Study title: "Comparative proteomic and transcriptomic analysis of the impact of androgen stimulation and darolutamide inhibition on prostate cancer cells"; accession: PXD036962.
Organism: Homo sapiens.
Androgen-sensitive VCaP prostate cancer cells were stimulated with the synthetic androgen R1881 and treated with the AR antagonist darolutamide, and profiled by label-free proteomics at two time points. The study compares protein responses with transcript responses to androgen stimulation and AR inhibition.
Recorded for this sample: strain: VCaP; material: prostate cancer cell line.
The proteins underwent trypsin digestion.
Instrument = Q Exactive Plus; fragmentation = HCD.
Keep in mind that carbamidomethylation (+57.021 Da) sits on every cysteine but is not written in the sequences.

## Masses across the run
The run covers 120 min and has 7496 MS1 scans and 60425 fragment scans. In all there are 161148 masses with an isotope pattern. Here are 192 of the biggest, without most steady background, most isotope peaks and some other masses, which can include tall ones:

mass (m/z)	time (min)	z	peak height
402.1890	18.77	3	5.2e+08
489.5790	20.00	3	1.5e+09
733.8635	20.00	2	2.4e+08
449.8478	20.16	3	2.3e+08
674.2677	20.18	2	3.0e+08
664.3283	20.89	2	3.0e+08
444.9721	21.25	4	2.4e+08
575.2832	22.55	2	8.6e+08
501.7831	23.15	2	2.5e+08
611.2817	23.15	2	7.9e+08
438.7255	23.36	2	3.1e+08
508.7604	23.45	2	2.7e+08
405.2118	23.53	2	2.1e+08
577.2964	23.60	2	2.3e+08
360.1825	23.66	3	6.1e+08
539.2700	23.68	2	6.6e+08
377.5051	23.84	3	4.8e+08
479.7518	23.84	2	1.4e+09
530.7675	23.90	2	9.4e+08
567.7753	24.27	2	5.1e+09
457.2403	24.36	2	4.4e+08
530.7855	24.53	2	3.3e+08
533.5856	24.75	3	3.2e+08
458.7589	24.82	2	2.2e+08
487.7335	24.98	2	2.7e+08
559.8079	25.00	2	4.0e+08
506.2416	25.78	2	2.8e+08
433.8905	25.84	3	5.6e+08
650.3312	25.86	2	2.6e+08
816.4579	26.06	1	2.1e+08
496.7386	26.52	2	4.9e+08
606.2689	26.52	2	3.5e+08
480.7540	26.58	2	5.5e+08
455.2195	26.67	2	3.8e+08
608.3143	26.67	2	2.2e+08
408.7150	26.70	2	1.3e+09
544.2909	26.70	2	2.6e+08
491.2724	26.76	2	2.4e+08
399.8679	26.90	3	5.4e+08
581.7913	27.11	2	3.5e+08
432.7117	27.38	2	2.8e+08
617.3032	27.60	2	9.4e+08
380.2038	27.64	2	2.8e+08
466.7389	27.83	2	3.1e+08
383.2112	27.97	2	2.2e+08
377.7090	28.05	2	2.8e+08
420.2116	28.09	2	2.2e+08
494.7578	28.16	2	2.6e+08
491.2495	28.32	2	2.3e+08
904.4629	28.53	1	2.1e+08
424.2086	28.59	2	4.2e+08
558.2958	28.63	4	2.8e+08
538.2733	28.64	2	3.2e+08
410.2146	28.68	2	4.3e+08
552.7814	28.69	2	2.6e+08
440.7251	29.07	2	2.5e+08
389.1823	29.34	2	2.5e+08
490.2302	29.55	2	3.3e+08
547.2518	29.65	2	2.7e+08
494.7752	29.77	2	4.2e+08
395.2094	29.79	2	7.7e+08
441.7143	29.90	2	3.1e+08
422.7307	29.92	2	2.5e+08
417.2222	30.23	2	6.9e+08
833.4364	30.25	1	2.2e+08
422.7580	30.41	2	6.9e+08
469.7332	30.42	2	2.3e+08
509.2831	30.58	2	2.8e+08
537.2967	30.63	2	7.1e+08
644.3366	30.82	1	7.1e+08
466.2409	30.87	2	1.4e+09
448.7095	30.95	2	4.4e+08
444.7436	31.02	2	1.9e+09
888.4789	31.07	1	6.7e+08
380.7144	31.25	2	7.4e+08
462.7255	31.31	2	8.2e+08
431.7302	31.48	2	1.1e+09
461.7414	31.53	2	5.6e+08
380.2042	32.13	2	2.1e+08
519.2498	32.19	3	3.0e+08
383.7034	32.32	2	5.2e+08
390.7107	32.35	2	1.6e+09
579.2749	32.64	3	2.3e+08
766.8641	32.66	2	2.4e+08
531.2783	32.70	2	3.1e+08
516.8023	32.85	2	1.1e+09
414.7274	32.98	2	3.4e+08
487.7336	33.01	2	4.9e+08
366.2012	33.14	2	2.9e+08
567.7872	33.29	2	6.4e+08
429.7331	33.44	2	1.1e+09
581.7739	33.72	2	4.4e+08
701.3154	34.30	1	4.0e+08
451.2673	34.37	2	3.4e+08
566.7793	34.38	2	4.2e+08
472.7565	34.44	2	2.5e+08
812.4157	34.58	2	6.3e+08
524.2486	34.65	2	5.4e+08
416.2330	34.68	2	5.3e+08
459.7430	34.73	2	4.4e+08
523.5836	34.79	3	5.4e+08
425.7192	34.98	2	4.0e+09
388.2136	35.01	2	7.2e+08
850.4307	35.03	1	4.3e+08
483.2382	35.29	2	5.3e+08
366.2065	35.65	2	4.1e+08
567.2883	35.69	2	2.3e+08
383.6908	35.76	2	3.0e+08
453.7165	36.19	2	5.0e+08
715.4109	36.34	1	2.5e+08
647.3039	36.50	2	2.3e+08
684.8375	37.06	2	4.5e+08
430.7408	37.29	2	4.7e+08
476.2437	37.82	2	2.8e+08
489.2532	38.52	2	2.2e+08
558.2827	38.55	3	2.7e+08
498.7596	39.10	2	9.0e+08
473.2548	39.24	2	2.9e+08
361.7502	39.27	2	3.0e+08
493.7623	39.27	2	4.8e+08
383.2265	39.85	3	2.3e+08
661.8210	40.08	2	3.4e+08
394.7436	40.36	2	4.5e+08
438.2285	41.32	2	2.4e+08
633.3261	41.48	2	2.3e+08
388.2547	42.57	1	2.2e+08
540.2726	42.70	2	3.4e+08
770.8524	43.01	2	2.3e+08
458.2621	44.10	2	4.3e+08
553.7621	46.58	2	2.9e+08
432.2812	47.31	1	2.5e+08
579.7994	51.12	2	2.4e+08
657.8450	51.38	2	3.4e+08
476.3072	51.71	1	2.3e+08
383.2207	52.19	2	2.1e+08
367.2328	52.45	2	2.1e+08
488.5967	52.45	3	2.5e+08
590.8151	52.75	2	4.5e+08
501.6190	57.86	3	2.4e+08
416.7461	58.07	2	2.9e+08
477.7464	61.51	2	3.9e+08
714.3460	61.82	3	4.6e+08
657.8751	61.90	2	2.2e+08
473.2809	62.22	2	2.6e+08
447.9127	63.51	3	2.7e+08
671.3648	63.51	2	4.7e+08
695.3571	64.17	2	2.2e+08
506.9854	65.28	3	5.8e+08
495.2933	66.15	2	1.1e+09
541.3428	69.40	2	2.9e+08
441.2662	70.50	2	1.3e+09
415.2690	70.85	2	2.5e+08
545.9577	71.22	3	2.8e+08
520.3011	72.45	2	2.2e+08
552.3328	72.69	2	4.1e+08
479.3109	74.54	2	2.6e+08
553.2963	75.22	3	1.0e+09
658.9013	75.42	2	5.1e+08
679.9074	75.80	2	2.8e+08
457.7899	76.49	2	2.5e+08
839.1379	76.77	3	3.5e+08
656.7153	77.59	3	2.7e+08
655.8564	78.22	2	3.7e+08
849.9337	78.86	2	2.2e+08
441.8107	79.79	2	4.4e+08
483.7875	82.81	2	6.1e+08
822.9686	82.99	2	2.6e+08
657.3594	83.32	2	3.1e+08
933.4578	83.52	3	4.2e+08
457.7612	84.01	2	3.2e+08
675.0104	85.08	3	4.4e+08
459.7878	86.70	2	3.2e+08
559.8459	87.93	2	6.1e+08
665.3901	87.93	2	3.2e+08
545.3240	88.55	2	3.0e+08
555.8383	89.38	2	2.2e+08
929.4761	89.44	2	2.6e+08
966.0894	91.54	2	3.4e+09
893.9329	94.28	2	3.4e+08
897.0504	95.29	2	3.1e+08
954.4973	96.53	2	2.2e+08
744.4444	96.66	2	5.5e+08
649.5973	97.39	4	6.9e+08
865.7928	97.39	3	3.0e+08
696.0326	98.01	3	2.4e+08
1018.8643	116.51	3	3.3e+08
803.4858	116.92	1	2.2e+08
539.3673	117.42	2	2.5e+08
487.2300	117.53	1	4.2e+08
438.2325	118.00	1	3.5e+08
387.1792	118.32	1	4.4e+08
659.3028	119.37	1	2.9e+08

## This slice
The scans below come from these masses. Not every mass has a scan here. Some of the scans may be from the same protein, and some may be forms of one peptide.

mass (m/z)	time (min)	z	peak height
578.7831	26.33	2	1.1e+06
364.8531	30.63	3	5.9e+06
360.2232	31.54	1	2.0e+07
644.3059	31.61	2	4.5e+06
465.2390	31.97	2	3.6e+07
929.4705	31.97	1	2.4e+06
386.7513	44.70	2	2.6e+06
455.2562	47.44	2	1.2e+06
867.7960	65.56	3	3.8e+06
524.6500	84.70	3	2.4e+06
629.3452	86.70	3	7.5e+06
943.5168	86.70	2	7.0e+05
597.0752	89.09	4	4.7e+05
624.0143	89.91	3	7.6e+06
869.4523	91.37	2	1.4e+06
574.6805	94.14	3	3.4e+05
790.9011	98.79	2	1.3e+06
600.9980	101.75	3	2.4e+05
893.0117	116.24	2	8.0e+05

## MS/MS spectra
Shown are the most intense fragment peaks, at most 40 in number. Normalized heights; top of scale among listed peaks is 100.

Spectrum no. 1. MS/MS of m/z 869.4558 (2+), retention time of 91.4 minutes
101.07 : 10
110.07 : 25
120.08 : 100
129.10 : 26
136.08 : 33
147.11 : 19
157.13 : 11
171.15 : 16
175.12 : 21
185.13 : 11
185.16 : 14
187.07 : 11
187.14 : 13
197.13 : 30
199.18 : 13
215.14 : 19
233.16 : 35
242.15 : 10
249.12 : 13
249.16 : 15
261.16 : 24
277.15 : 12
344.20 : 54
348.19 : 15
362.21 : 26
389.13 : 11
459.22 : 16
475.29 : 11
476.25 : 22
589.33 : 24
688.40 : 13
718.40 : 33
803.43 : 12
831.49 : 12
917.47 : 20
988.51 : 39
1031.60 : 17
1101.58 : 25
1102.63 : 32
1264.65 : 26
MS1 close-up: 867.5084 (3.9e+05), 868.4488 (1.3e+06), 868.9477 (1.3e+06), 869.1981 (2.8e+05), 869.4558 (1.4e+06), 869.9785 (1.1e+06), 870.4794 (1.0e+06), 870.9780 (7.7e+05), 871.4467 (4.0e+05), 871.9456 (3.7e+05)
Assignments:
  120.08 imm F
  175.12 y1
  187.07 b2
  389.13 b4
  718.40 y6
  831.49 y7
  1031.60 y9
  1102.63 y10
Proposed sequence: DASDFVASLLPFGNKR picked at isotope +1
Probability: 0.90

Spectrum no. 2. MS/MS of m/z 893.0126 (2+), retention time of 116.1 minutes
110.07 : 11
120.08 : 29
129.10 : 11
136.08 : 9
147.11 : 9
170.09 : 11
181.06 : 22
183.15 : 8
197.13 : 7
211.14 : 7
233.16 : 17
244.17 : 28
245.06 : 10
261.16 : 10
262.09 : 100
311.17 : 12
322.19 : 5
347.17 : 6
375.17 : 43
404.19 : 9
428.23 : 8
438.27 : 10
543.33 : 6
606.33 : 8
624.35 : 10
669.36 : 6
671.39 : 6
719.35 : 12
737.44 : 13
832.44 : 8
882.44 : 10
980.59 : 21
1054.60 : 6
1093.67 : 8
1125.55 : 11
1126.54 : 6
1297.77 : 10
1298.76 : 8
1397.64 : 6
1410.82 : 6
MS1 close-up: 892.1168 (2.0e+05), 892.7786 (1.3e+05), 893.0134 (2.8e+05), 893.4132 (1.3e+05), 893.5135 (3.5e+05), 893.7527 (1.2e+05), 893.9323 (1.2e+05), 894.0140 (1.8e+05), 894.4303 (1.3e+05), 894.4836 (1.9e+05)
Assignments:
  120.08 imm F
  129.10 y1-H2O
  147.11 y1
  183.15 LP-CO internal
  197.13 PV internal
  211.14 LP internal
  233.16 FL-CO internal
  244.17 y2
  245.06 b2-NH3
  261.16 FL internal
  262.09 b2
  311.17 b3-CH4SO
  347.17 a3
  375.17 b3
  428.23 LQW internal
  438.27 PVLQ internal
  543.33 y4
  624.35 PVLQW internal
  671.39 y5
  737.44 PVLQWL internal
  980.59 y8
  1093.67 y9
  1297.77 y11
Proposed sequence: NM(+15.99)ILGFLPVLQWLPK
Probability: 0.99

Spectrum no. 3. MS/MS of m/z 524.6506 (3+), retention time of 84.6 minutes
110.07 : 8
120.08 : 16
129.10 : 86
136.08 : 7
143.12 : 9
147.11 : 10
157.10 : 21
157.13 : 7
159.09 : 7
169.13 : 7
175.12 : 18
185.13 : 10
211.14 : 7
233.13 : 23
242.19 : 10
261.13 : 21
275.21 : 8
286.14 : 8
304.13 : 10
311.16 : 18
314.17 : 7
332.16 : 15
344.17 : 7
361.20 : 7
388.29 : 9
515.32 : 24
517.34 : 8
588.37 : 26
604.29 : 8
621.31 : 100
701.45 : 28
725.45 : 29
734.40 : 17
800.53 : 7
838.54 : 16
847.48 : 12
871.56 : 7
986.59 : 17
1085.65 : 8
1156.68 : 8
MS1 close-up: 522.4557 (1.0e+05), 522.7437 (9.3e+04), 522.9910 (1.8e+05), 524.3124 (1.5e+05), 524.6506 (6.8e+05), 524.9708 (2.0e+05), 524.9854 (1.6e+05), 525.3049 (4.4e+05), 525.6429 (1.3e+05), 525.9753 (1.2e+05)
Assignments:
  136.08 imm Y
  159.09 imm W
  175.12 y1
  211.14 b2-NH3
  311.16 y4++
  344.17 y2-NH3
  361.20 y2
  515.32 b5
  604.29 y4-NH3
  621.31 y4
  725.45 b7
  734.40 y5
  838.54 b8
  847.48 y6
Proposed sequence: KVSSLPLLLPYWR
Probability: 0.99

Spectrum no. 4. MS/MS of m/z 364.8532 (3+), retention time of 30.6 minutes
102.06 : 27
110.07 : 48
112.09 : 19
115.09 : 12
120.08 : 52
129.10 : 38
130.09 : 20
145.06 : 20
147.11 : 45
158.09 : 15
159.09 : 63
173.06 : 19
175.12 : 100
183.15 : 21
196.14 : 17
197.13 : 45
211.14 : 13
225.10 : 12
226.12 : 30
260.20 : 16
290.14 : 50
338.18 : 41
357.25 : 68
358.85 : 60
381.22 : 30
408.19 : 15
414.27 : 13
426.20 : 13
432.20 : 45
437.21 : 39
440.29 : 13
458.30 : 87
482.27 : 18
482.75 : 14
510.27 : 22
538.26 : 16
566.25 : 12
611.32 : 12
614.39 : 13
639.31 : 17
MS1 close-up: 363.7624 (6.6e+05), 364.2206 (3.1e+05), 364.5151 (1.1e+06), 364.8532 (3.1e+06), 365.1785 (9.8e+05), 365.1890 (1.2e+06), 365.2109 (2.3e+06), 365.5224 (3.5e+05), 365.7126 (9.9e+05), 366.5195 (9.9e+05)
Assignments:
  102.06 imm E
  112.09 imm R-NH3
  120.08 imm F
  158.09 y1-NH3
  175.12 y1
  290.14 y2
  358.85 parent-H2O+++
  381.22 b3-NH3
  426.20 y6++
  437.21 y3
  482.75 y7++
  510.27 b4-NH3
  566.25 y4
  639.31 b5-NH3
Proposed sequence: QLREEFDR
Probability: 0.99

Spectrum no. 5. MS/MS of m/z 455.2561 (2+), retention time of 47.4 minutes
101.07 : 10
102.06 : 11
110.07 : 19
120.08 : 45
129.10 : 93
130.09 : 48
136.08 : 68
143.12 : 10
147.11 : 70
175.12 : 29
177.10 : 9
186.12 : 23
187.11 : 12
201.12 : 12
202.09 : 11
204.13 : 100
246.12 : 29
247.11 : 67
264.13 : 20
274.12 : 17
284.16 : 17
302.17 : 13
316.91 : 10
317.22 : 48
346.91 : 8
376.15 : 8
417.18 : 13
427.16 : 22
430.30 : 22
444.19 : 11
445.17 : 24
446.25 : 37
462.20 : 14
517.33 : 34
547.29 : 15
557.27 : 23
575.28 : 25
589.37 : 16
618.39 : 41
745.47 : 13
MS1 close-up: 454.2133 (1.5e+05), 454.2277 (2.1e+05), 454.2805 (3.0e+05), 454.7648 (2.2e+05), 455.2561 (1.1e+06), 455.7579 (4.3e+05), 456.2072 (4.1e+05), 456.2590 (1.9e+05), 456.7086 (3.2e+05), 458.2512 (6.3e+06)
Assignments:
  101.07 a1
  129.10 y1-H2O
  130.09 y1-NH3
  136.08 imm Y
  147.11 y1
  186.12 y2-H2O
  187.11 y2-NH3
  201.12 SL internal
  204.13 y2
  264.13 a2
  274.12 b2-H2O
  284.16 TSL-H2O internal
  302.17 TSL internal
  317.22 y3
  376.15 b3-NH3
  430.30 y4
  446.25 parent-H2O++
  462.20 b4-H2O
  517.33 y5
  575.28 b5-H2O
  618.39 y6
Proposed sequence: QYTSLLGK
Probability: 0.99

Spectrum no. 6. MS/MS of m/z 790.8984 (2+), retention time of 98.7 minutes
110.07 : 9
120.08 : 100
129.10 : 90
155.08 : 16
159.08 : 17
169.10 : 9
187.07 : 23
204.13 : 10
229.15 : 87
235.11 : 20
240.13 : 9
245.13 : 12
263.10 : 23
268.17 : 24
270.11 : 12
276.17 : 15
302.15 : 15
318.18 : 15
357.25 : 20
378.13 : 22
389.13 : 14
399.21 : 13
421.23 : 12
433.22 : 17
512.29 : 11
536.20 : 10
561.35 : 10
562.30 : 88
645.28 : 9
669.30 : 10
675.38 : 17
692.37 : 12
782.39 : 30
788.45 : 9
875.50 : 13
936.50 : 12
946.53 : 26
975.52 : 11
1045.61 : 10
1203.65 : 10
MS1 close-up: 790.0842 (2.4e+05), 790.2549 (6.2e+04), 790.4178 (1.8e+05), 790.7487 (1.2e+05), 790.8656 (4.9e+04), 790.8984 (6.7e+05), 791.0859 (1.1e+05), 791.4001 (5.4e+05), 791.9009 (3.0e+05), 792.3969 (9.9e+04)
Assignments:
  120.08 imm F
  129.10 y1-H2O
  159.08 a2
  187.07 b2
  235.11 DF-CO internal
  263.10 DF internal
  302.15 PFG internal
  318.18 y3
  389.13 b4
  536.20 b5
  562.30 y5
  675.38 y6
  782.39 parent-NH3++
  875.50 y8
  946.53 y9
  1045.61 y10
Proposed sequence: DASDFVASLLPFGNK
Probability: 0.99

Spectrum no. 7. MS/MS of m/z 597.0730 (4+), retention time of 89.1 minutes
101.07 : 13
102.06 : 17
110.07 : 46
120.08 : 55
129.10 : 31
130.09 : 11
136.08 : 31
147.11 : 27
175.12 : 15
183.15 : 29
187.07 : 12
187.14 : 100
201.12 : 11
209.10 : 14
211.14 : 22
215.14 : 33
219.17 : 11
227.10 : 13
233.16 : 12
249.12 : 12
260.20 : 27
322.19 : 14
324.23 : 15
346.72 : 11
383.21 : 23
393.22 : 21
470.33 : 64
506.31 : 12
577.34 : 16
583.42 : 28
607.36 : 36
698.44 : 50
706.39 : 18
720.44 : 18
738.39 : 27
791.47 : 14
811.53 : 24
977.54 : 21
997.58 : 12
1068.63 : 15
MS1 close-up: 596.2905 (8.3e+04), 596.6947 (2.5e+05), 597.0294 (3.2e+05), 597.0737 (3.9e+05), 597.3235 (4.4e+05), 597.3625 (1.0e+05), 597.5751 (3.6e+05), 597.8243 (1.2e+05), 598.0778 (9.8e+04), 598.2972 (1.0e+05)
Assignments: none
Proposed sequence: unknown

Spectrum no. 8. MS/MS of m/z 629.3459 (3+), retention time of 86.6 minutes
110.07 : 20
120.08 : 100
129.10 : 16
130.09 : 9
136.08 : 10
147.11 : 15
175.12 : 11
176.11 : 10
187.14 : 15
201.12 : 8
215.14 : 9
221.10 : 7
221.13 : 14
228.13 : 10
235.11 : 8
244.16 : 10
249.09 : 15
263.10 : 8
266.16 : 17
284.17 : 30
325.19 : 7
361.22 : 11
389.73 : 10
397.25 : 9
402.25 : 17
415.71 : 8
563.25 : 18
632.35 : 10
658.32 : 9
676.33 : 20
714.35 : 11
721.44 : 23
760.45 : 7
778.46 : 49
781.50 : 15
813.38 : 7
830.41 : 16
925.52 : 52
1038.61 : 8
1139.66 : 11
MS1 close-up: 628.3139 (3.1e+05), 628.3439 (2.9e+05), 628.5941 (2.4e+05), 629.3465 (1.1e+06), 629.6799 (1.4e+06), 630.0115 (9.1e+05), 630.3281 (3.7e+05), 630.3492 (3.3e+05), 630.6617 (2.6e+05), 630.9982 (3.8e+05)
Assignments:
  110.07 imm H
  120.08 imm F
  129.10 y1-H2O
  130.09 y1-NH3
  147.11 y1
  187.14 TI-CO internal
  201.12 SL internal
  215.14 TI internal
  221.10 a2
  228.13 LN internal
  249.09 b2
  266.16 y2-H2O
  284.17 y2
  325.19 PNL internal
  361.22 y6++
  389.73 y7++
  397.25 y3
  563.25 b5
  658.32 b6-H2O
  676.33 b6
  721.44 y6
  778.46 y7
  830.41 b8-H2O
  925.52 y8
  1038.61 y9
  1139.66 y10
Proposed sequence: M(+15.99)TSLNLATIFGPNLLHK
Probability: 0.99

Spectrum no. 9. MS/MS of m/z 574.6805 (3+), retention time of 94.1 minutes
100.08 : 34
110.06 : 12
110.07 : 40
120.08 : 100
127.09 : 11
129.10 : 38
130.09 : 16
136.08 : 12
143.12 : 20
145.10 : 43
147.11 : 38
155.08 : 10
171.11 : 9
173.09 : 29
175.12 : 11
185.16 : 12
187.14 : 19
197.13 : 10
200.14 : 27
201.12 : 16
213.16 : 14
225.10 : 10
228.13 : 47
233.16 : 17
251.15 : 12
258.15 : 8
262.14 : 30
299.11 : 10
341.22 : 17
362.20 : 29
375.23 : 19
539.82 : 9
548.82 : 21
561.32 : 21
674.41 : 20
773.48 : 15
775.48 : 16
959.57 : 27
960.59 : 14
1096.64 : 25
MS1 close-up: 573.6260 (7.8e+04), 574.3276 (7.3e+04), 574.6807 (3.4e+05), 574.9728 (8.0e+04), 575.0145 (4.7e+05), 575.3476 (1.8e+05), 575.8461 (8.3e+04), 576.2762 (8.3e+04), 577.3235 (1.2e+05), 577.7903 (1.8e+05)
Assignments:
  110.07 imm H
  129.10 y1-H2O
  130.09 y1-NH3
  145.10 a2
  147.11 y1
  155.08 b2-H2O
  173.09 b2
  185.16 VL-CO internal
  200.14 LN-CO internal
  201.12 LS internal
  213.16 VL internal
  225.10 HS internal
  228.13 LN internal
  251.15 IH internal
  262.14 y2
  341.22 LNI internal
  375.23 y3
  539.82 y10-H2O++
  548.82 y10++
  561.32 y5
  674.41 y6
  773.48 y7
  775.48 y14++
  959.57 y9
  1096.64 y10
Proposed sequence: ATLNIIHSVVLSVLDK
Probability: 0.99

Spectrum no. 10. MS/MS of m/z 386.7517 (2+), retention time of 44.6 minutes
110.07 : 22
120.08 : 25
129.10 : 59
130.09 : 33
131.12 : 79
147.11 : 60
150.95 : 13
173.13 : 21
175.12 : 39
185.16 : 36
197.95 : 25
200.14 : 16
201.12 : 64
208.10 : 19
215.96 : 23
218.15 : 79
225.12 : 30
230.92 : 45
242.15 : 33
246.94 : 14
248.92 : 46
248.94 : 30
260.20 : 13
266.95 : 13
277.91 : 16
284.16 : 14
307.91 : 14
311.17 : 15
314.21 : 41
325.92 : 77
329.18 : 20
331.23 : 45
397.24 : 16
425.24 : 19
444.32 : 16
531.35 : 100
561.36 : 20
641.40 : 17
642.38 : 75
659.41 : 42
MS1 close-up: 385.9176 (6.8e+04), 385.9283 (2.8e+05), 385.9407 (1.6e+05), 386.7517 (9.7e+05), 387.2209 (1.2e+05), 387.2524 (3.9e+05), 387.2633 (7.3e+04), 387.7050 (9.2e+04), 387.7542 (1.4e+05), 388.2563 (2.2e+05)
Assignments:
  129.10 y1-H2O
  130.09 y1-NH3
  147.11 y1
  200.14 y2-H2O
  201.12 y2-NH3
  218.15 y2
  225.12 b2-NH3
  242.15 b2
  311.17 b3-H2O
  314.21 y3-NH3
  329.18 b3
  331.23 y3
  425.24 b4-NH3
  444.32 y4
  531.35 y5
  641.40 y6-H2O
  642.38 y6-NH3
  659.41 y6
Proposed sequence: LQSLLAK
Probability: 0.90

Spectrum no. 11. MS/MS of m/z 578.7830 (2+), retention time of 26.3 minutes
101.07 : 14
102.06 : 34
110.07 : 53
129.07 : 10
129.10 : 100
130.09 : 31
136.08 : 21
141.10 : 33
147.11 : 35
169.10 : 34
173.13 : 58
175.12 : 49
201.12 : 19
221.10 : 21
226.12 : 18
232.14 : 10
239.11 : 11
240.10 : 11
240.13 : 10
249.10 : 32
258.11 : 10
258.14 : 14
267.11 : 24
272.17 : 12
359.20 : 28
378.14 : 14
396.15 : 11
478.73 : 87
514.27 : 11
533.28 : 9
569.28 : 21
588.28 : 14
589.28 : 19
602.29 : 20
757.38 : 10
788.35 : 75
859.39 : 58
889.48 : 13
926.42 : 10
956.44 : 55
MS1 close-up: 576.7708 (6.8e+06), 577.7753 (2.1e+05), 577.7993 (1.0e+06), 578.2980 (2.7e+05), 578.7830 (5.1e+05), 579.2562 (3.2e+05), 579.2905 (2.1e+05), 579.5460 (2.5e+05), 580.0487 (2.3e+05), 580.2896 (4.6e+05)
Assignments:
  101.07 imm Q
  102.06 imm E
  129.07 AG internal
  141.10 PA-CO internal
  169.10 PA internal
  173.13 a2
  175.12 y1
  201.12 b2
  226.12 PAG internal
  240.10 EQ-H2O internal
  258.11 EQ internal
  272.17 y2
  359.20 y3
  478.73 y9++
  602.29 y5
  788.35 y7
  859.39 y8
  956.44 y9
Proposed sequence: SLPAGEQDSPR
Probability: 0.99

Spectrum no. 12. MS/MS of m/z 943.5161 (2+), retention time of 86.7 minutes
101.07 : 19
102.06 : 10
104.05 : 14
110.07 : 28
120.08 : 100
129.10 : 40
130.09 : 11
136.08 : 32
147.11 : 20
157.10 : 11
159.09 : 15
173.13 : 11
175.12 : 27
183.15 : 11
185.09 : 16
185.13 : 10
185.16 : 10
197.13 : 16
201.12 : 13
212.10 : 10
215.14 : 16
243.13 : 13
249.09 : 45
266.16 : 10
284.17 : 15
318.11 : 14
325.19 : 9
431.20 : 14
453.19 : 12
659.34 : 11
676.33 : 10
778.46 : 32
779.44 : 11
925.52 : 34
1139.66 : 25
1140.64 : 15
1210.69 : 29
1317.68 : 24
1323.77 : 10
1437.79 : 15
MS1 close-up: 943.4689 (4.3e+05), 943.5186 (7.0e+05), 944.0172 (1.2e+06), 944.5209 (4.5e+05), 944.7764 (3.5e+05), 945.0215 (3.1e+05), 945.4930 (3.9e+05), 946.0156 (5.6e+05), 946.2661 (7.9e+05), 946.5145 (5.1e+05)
Same neutral mass as scan 8, at another charge and at about the same time. The peaks in common include that scan's b2, b6, y1, y2, y7, y8 and y10.
Assignments:
  104.05 imm M
  110.07 imm H
  120.08 imm F
  129.10 y1-H2O
  130.09 y1-NH3
  147.11 y1
  173.13 SL-CO internal
  185.09 b2-CH4SO
  185.13 LA internal
  197.13 TI-H2O internal
  201.12 SL internal
  212.10 PN internal
  215.14 TI internal
  249.09 b2
  266.16 y2-H2O
  284.17 y2
  318.11 b3-H2O
  325.19 PNL internal
  431.20 b4-H2O
  676.33 b6
  778.46 y7
  925.52 y8
  1139.66 y10
  1210.69 y11
  1323.77 y12
Proposed sequence: M(+15.99)TSLNLATIFGPNLLHK
Probability: 0.99

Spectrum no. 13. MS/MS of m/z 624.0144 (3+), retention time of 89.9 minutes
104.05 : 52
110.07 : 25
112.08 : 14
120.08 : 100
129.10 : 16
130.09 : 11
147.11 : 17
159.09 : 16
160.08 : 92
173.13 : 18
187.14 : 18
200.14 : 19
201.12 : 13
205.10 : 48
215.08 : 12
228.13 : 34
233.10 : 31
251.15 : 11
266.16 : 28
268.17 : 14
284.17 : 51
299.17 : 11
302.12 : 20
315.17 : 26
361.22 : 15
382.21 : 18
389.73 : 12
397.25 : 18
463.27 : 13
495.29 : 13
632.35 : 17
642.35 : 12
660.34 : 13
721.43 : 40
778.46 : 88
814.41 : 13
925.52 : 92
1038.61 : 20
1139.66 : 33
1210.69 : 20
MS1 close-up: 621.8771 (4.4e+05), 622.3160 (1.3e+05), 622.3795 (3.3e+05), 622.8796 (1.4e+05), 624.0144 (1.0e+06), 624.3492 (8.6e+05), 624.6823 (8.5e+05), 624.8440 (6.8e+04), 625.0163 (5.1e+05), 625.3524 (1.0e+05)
Compared with scan 8, the neutral mass is about 15.99 Da lighter. Shared peaks include that scan's y3, y6, y6++, y7, y7++, y8, y9 and y10. Shifted by that mass: scan 8's b2 to 233.10, b6 to 660.34.
Assignments:
  104.05 imm M
  110.07 imm H
  120.08 imm F
  129.10 y1-H2O
  130.09 y1-NH3
  147.11 y1
  173.13 SL-CO internal
  200.14 LN-CO internal
  201.12 SL internal
  205.10 a2
  215.08 b2-H2O
  228.13 LN internal
  233.10 b2
  251.15 LH internal
  266.16 y2-H2O
  284.17 y2
  299.17 NLA internal
  302.12 b3-H2O
  315.17 SLN internal
  361.22 y6++
  382.21 GPNL internal
  389.73 y7++
  397.25 y3
  463.27 y8++
  660.34 b6
  721.43 y6
  778.46 y7
  814.41 b8-H2O
  925.52 y8
  1038.61 y9
  1139.66 y10
  1210.69 y11
Proposed sequence: MTSLNLATIFGPNLLHK
Probability: 0.99

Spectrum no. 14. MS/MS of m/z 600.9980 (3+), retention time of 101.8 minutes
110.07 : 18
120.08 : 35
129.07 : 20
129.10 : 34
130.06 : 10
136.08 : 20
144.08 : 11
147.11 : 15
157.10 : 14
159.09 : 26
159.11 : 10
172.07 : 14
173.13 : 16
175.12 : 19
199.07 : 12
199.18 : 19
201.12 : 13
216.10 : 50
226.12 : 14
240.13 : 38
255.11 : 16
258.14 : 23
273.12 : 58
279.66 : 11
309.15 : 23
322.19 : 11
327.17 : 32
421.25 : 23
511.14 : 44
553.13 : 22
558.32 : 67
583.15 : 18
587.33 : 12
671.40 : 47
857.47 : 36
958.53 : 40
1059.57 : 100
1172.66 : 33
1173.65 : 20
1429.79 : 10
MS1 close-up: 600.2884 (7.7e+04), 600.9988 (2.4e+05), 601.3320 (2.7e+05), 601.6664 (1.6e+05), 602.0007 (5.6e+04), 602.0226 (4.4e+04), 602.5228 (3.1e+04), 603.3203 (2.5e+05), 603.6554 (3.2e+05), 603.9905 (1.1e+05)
Assignments:
  110.07 imm H
  120.08 imm F
  129.10 GV-CO internal
  144.08 NG-CO internal
  157.10 GV internal
  159.09 imm W
  172.07 NG internal
  173.13 SL-CO internal
  175.12 y1
  199.07 b2-NH3
  201.12 SL internal
  216.10 b2
  240.13 GSL-H2O internal
  255.11 b3-H2O
  258.14 GSL internal
  273.12 b3
  279.66 y4++
  322.19 y2
  421.25 y3
  558.32 y4
  671.40 y5
  857.47 y6
  958.53 y7
  1059.57 y8
  1172.66 y9
  1429.79 y12
Proposed sequence: TNGVGSLITTWIHVFR
Probability: 0.99

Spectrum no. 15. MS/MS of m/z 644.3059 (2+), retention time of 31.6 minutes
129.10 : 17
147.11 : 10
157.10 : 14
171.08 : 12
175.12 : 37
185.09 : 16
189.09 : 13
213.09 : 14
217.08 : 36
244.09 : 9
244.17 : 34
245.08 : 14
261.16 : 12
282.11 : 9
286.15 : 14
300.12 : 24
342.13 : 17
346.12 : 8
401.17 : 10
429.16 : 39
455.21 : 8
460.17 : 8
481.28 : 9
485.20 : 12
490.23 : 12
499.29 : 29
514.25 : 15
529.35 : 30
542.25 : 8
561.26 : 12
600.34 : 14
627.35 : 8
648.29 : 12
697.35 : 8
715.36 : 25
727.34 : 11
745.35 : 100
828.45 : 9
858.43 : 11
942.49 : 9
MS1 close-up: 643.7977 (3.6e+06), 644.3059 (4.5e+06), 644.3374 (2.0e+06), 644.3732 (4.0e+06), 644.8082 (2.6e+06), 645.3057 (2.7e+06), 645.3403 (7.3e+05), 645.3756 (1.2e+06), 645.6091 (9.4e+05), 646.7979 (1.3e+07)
Assignments:
  129.10 y1-H2O
  147.11 y1
  189.09 a2
  217.08 b2
  244.17 y2
  346.12 b3
  460.17 b4
  481.28 y5-H2O
  499.29 y5
  600.34 y6
  697.35 y7-H2O
  715.36 y7
  828.45 y8
  942.49 y9
Proposed sequence: TDENIDTPGTPK
Probability: 0.99

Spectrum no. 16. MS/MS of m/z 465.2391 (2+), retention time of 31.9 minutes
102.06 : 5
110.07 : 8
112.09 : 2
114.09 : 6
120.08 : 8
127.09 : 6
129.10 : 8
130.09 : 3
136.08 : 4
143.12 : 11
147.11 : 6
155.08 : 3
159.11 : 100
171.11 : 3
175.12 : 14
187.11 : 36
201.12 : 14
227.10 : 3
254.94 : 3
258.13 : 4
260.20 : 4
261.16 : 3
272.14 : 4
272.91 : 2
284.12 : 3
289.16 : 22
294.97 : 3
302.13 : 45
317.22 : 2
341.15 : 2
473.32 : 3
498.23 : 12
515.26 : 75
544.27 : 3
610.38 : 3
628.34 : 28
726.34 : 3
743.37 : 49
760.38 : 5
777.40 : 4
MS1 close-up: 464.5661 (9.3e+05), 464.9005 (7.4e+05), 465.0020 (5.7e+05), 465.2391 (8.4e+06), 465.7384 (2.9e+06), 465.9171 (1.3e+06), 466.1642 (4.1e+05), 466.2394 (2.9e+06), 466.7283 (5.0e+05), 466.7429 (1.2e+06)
Assignments:
  102.06 imm E
  112.09 imm R-NH3
  159.11 a2
  175.12 y1
  187.11 b2
  227.10 PE internal
  258.13 y4++
  272.14 y2-NH3
  284.12 b3-H2O
  289.16 y2
  302.13 b3
  341.15 PEN internal
  498.23 y4-NH3
  515.26 y4
  628.34 y5
  726.34 y6-NH3
  743.37 y6
Proposed sequence: SVDIPENR
Probability: 0.99

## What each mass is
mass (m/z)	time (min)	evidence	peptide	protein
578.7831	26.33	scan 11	SLPAGEQDSPR	ARHGAP6
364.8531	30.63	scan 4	QLREEFDR	ARHGAP6
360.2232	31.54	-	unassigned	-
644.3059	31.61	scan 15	TDENIDTPGTPK	AFTPH
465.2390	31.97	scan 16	SVDIPENR	IAH1
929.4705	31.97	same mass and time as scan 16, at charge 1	SVDIPENR	IAH1
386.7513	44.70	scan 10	LQSLLAK	-
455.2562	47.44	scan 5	QYTSLLGK	DIABLO
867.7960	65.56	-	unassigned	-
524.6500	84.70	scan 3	KVSSLPLLLPYWR	IAH1
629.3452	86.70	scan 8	M(+15.99)TSLNLATIFGPNLLHK	ARHGAP6
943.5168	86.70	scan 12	M(+15.99)TSLNLATIFGPNLLHK	ARHGAP6
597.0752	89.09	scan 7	unassigned	-
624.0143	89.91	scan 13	MTSLNLATIFGPNLLHK	ARHGAP6
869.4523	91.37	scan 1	DASDFVASLLPFGNKR picked at isotope +1	ARHGAP6
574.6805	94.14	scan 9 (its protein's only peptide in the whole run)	ATLNIIHSVVLSVLDK	VPS54 (rests on one peptide)
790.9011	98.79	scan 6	DASDFVASLLPFGNK	ARHGAP6
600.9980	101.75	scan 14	TNGVGSLITTWIHVFR	SLC26A2
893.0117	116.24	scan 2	NM(+15.99)ILGFLPVLQWLPK	SLC26A2

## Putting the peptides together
- Scans 1, 4, 6, 8, 11, 12 and 13: 5 peptides of Rho GTPase-activating protein 6 (ARHGAP6, O43182). These scans cover residues 307-322, 443-450, 549-565 and 931-941 of its 974 residues.
- Scans 2 and 14: 2 peptides of Sulfate transporter (SLC26A2, P50443). These scans cover residues 87-101 and 280-295 of its 739 residues.
- Scans 3 and 16: 2 peptides of Isoamyl acetate-hydrolyzing esterase 1 homolog (IAH1, Q2TAA2). These scans cover residues 120-127 and 219-231 of its 248 residues.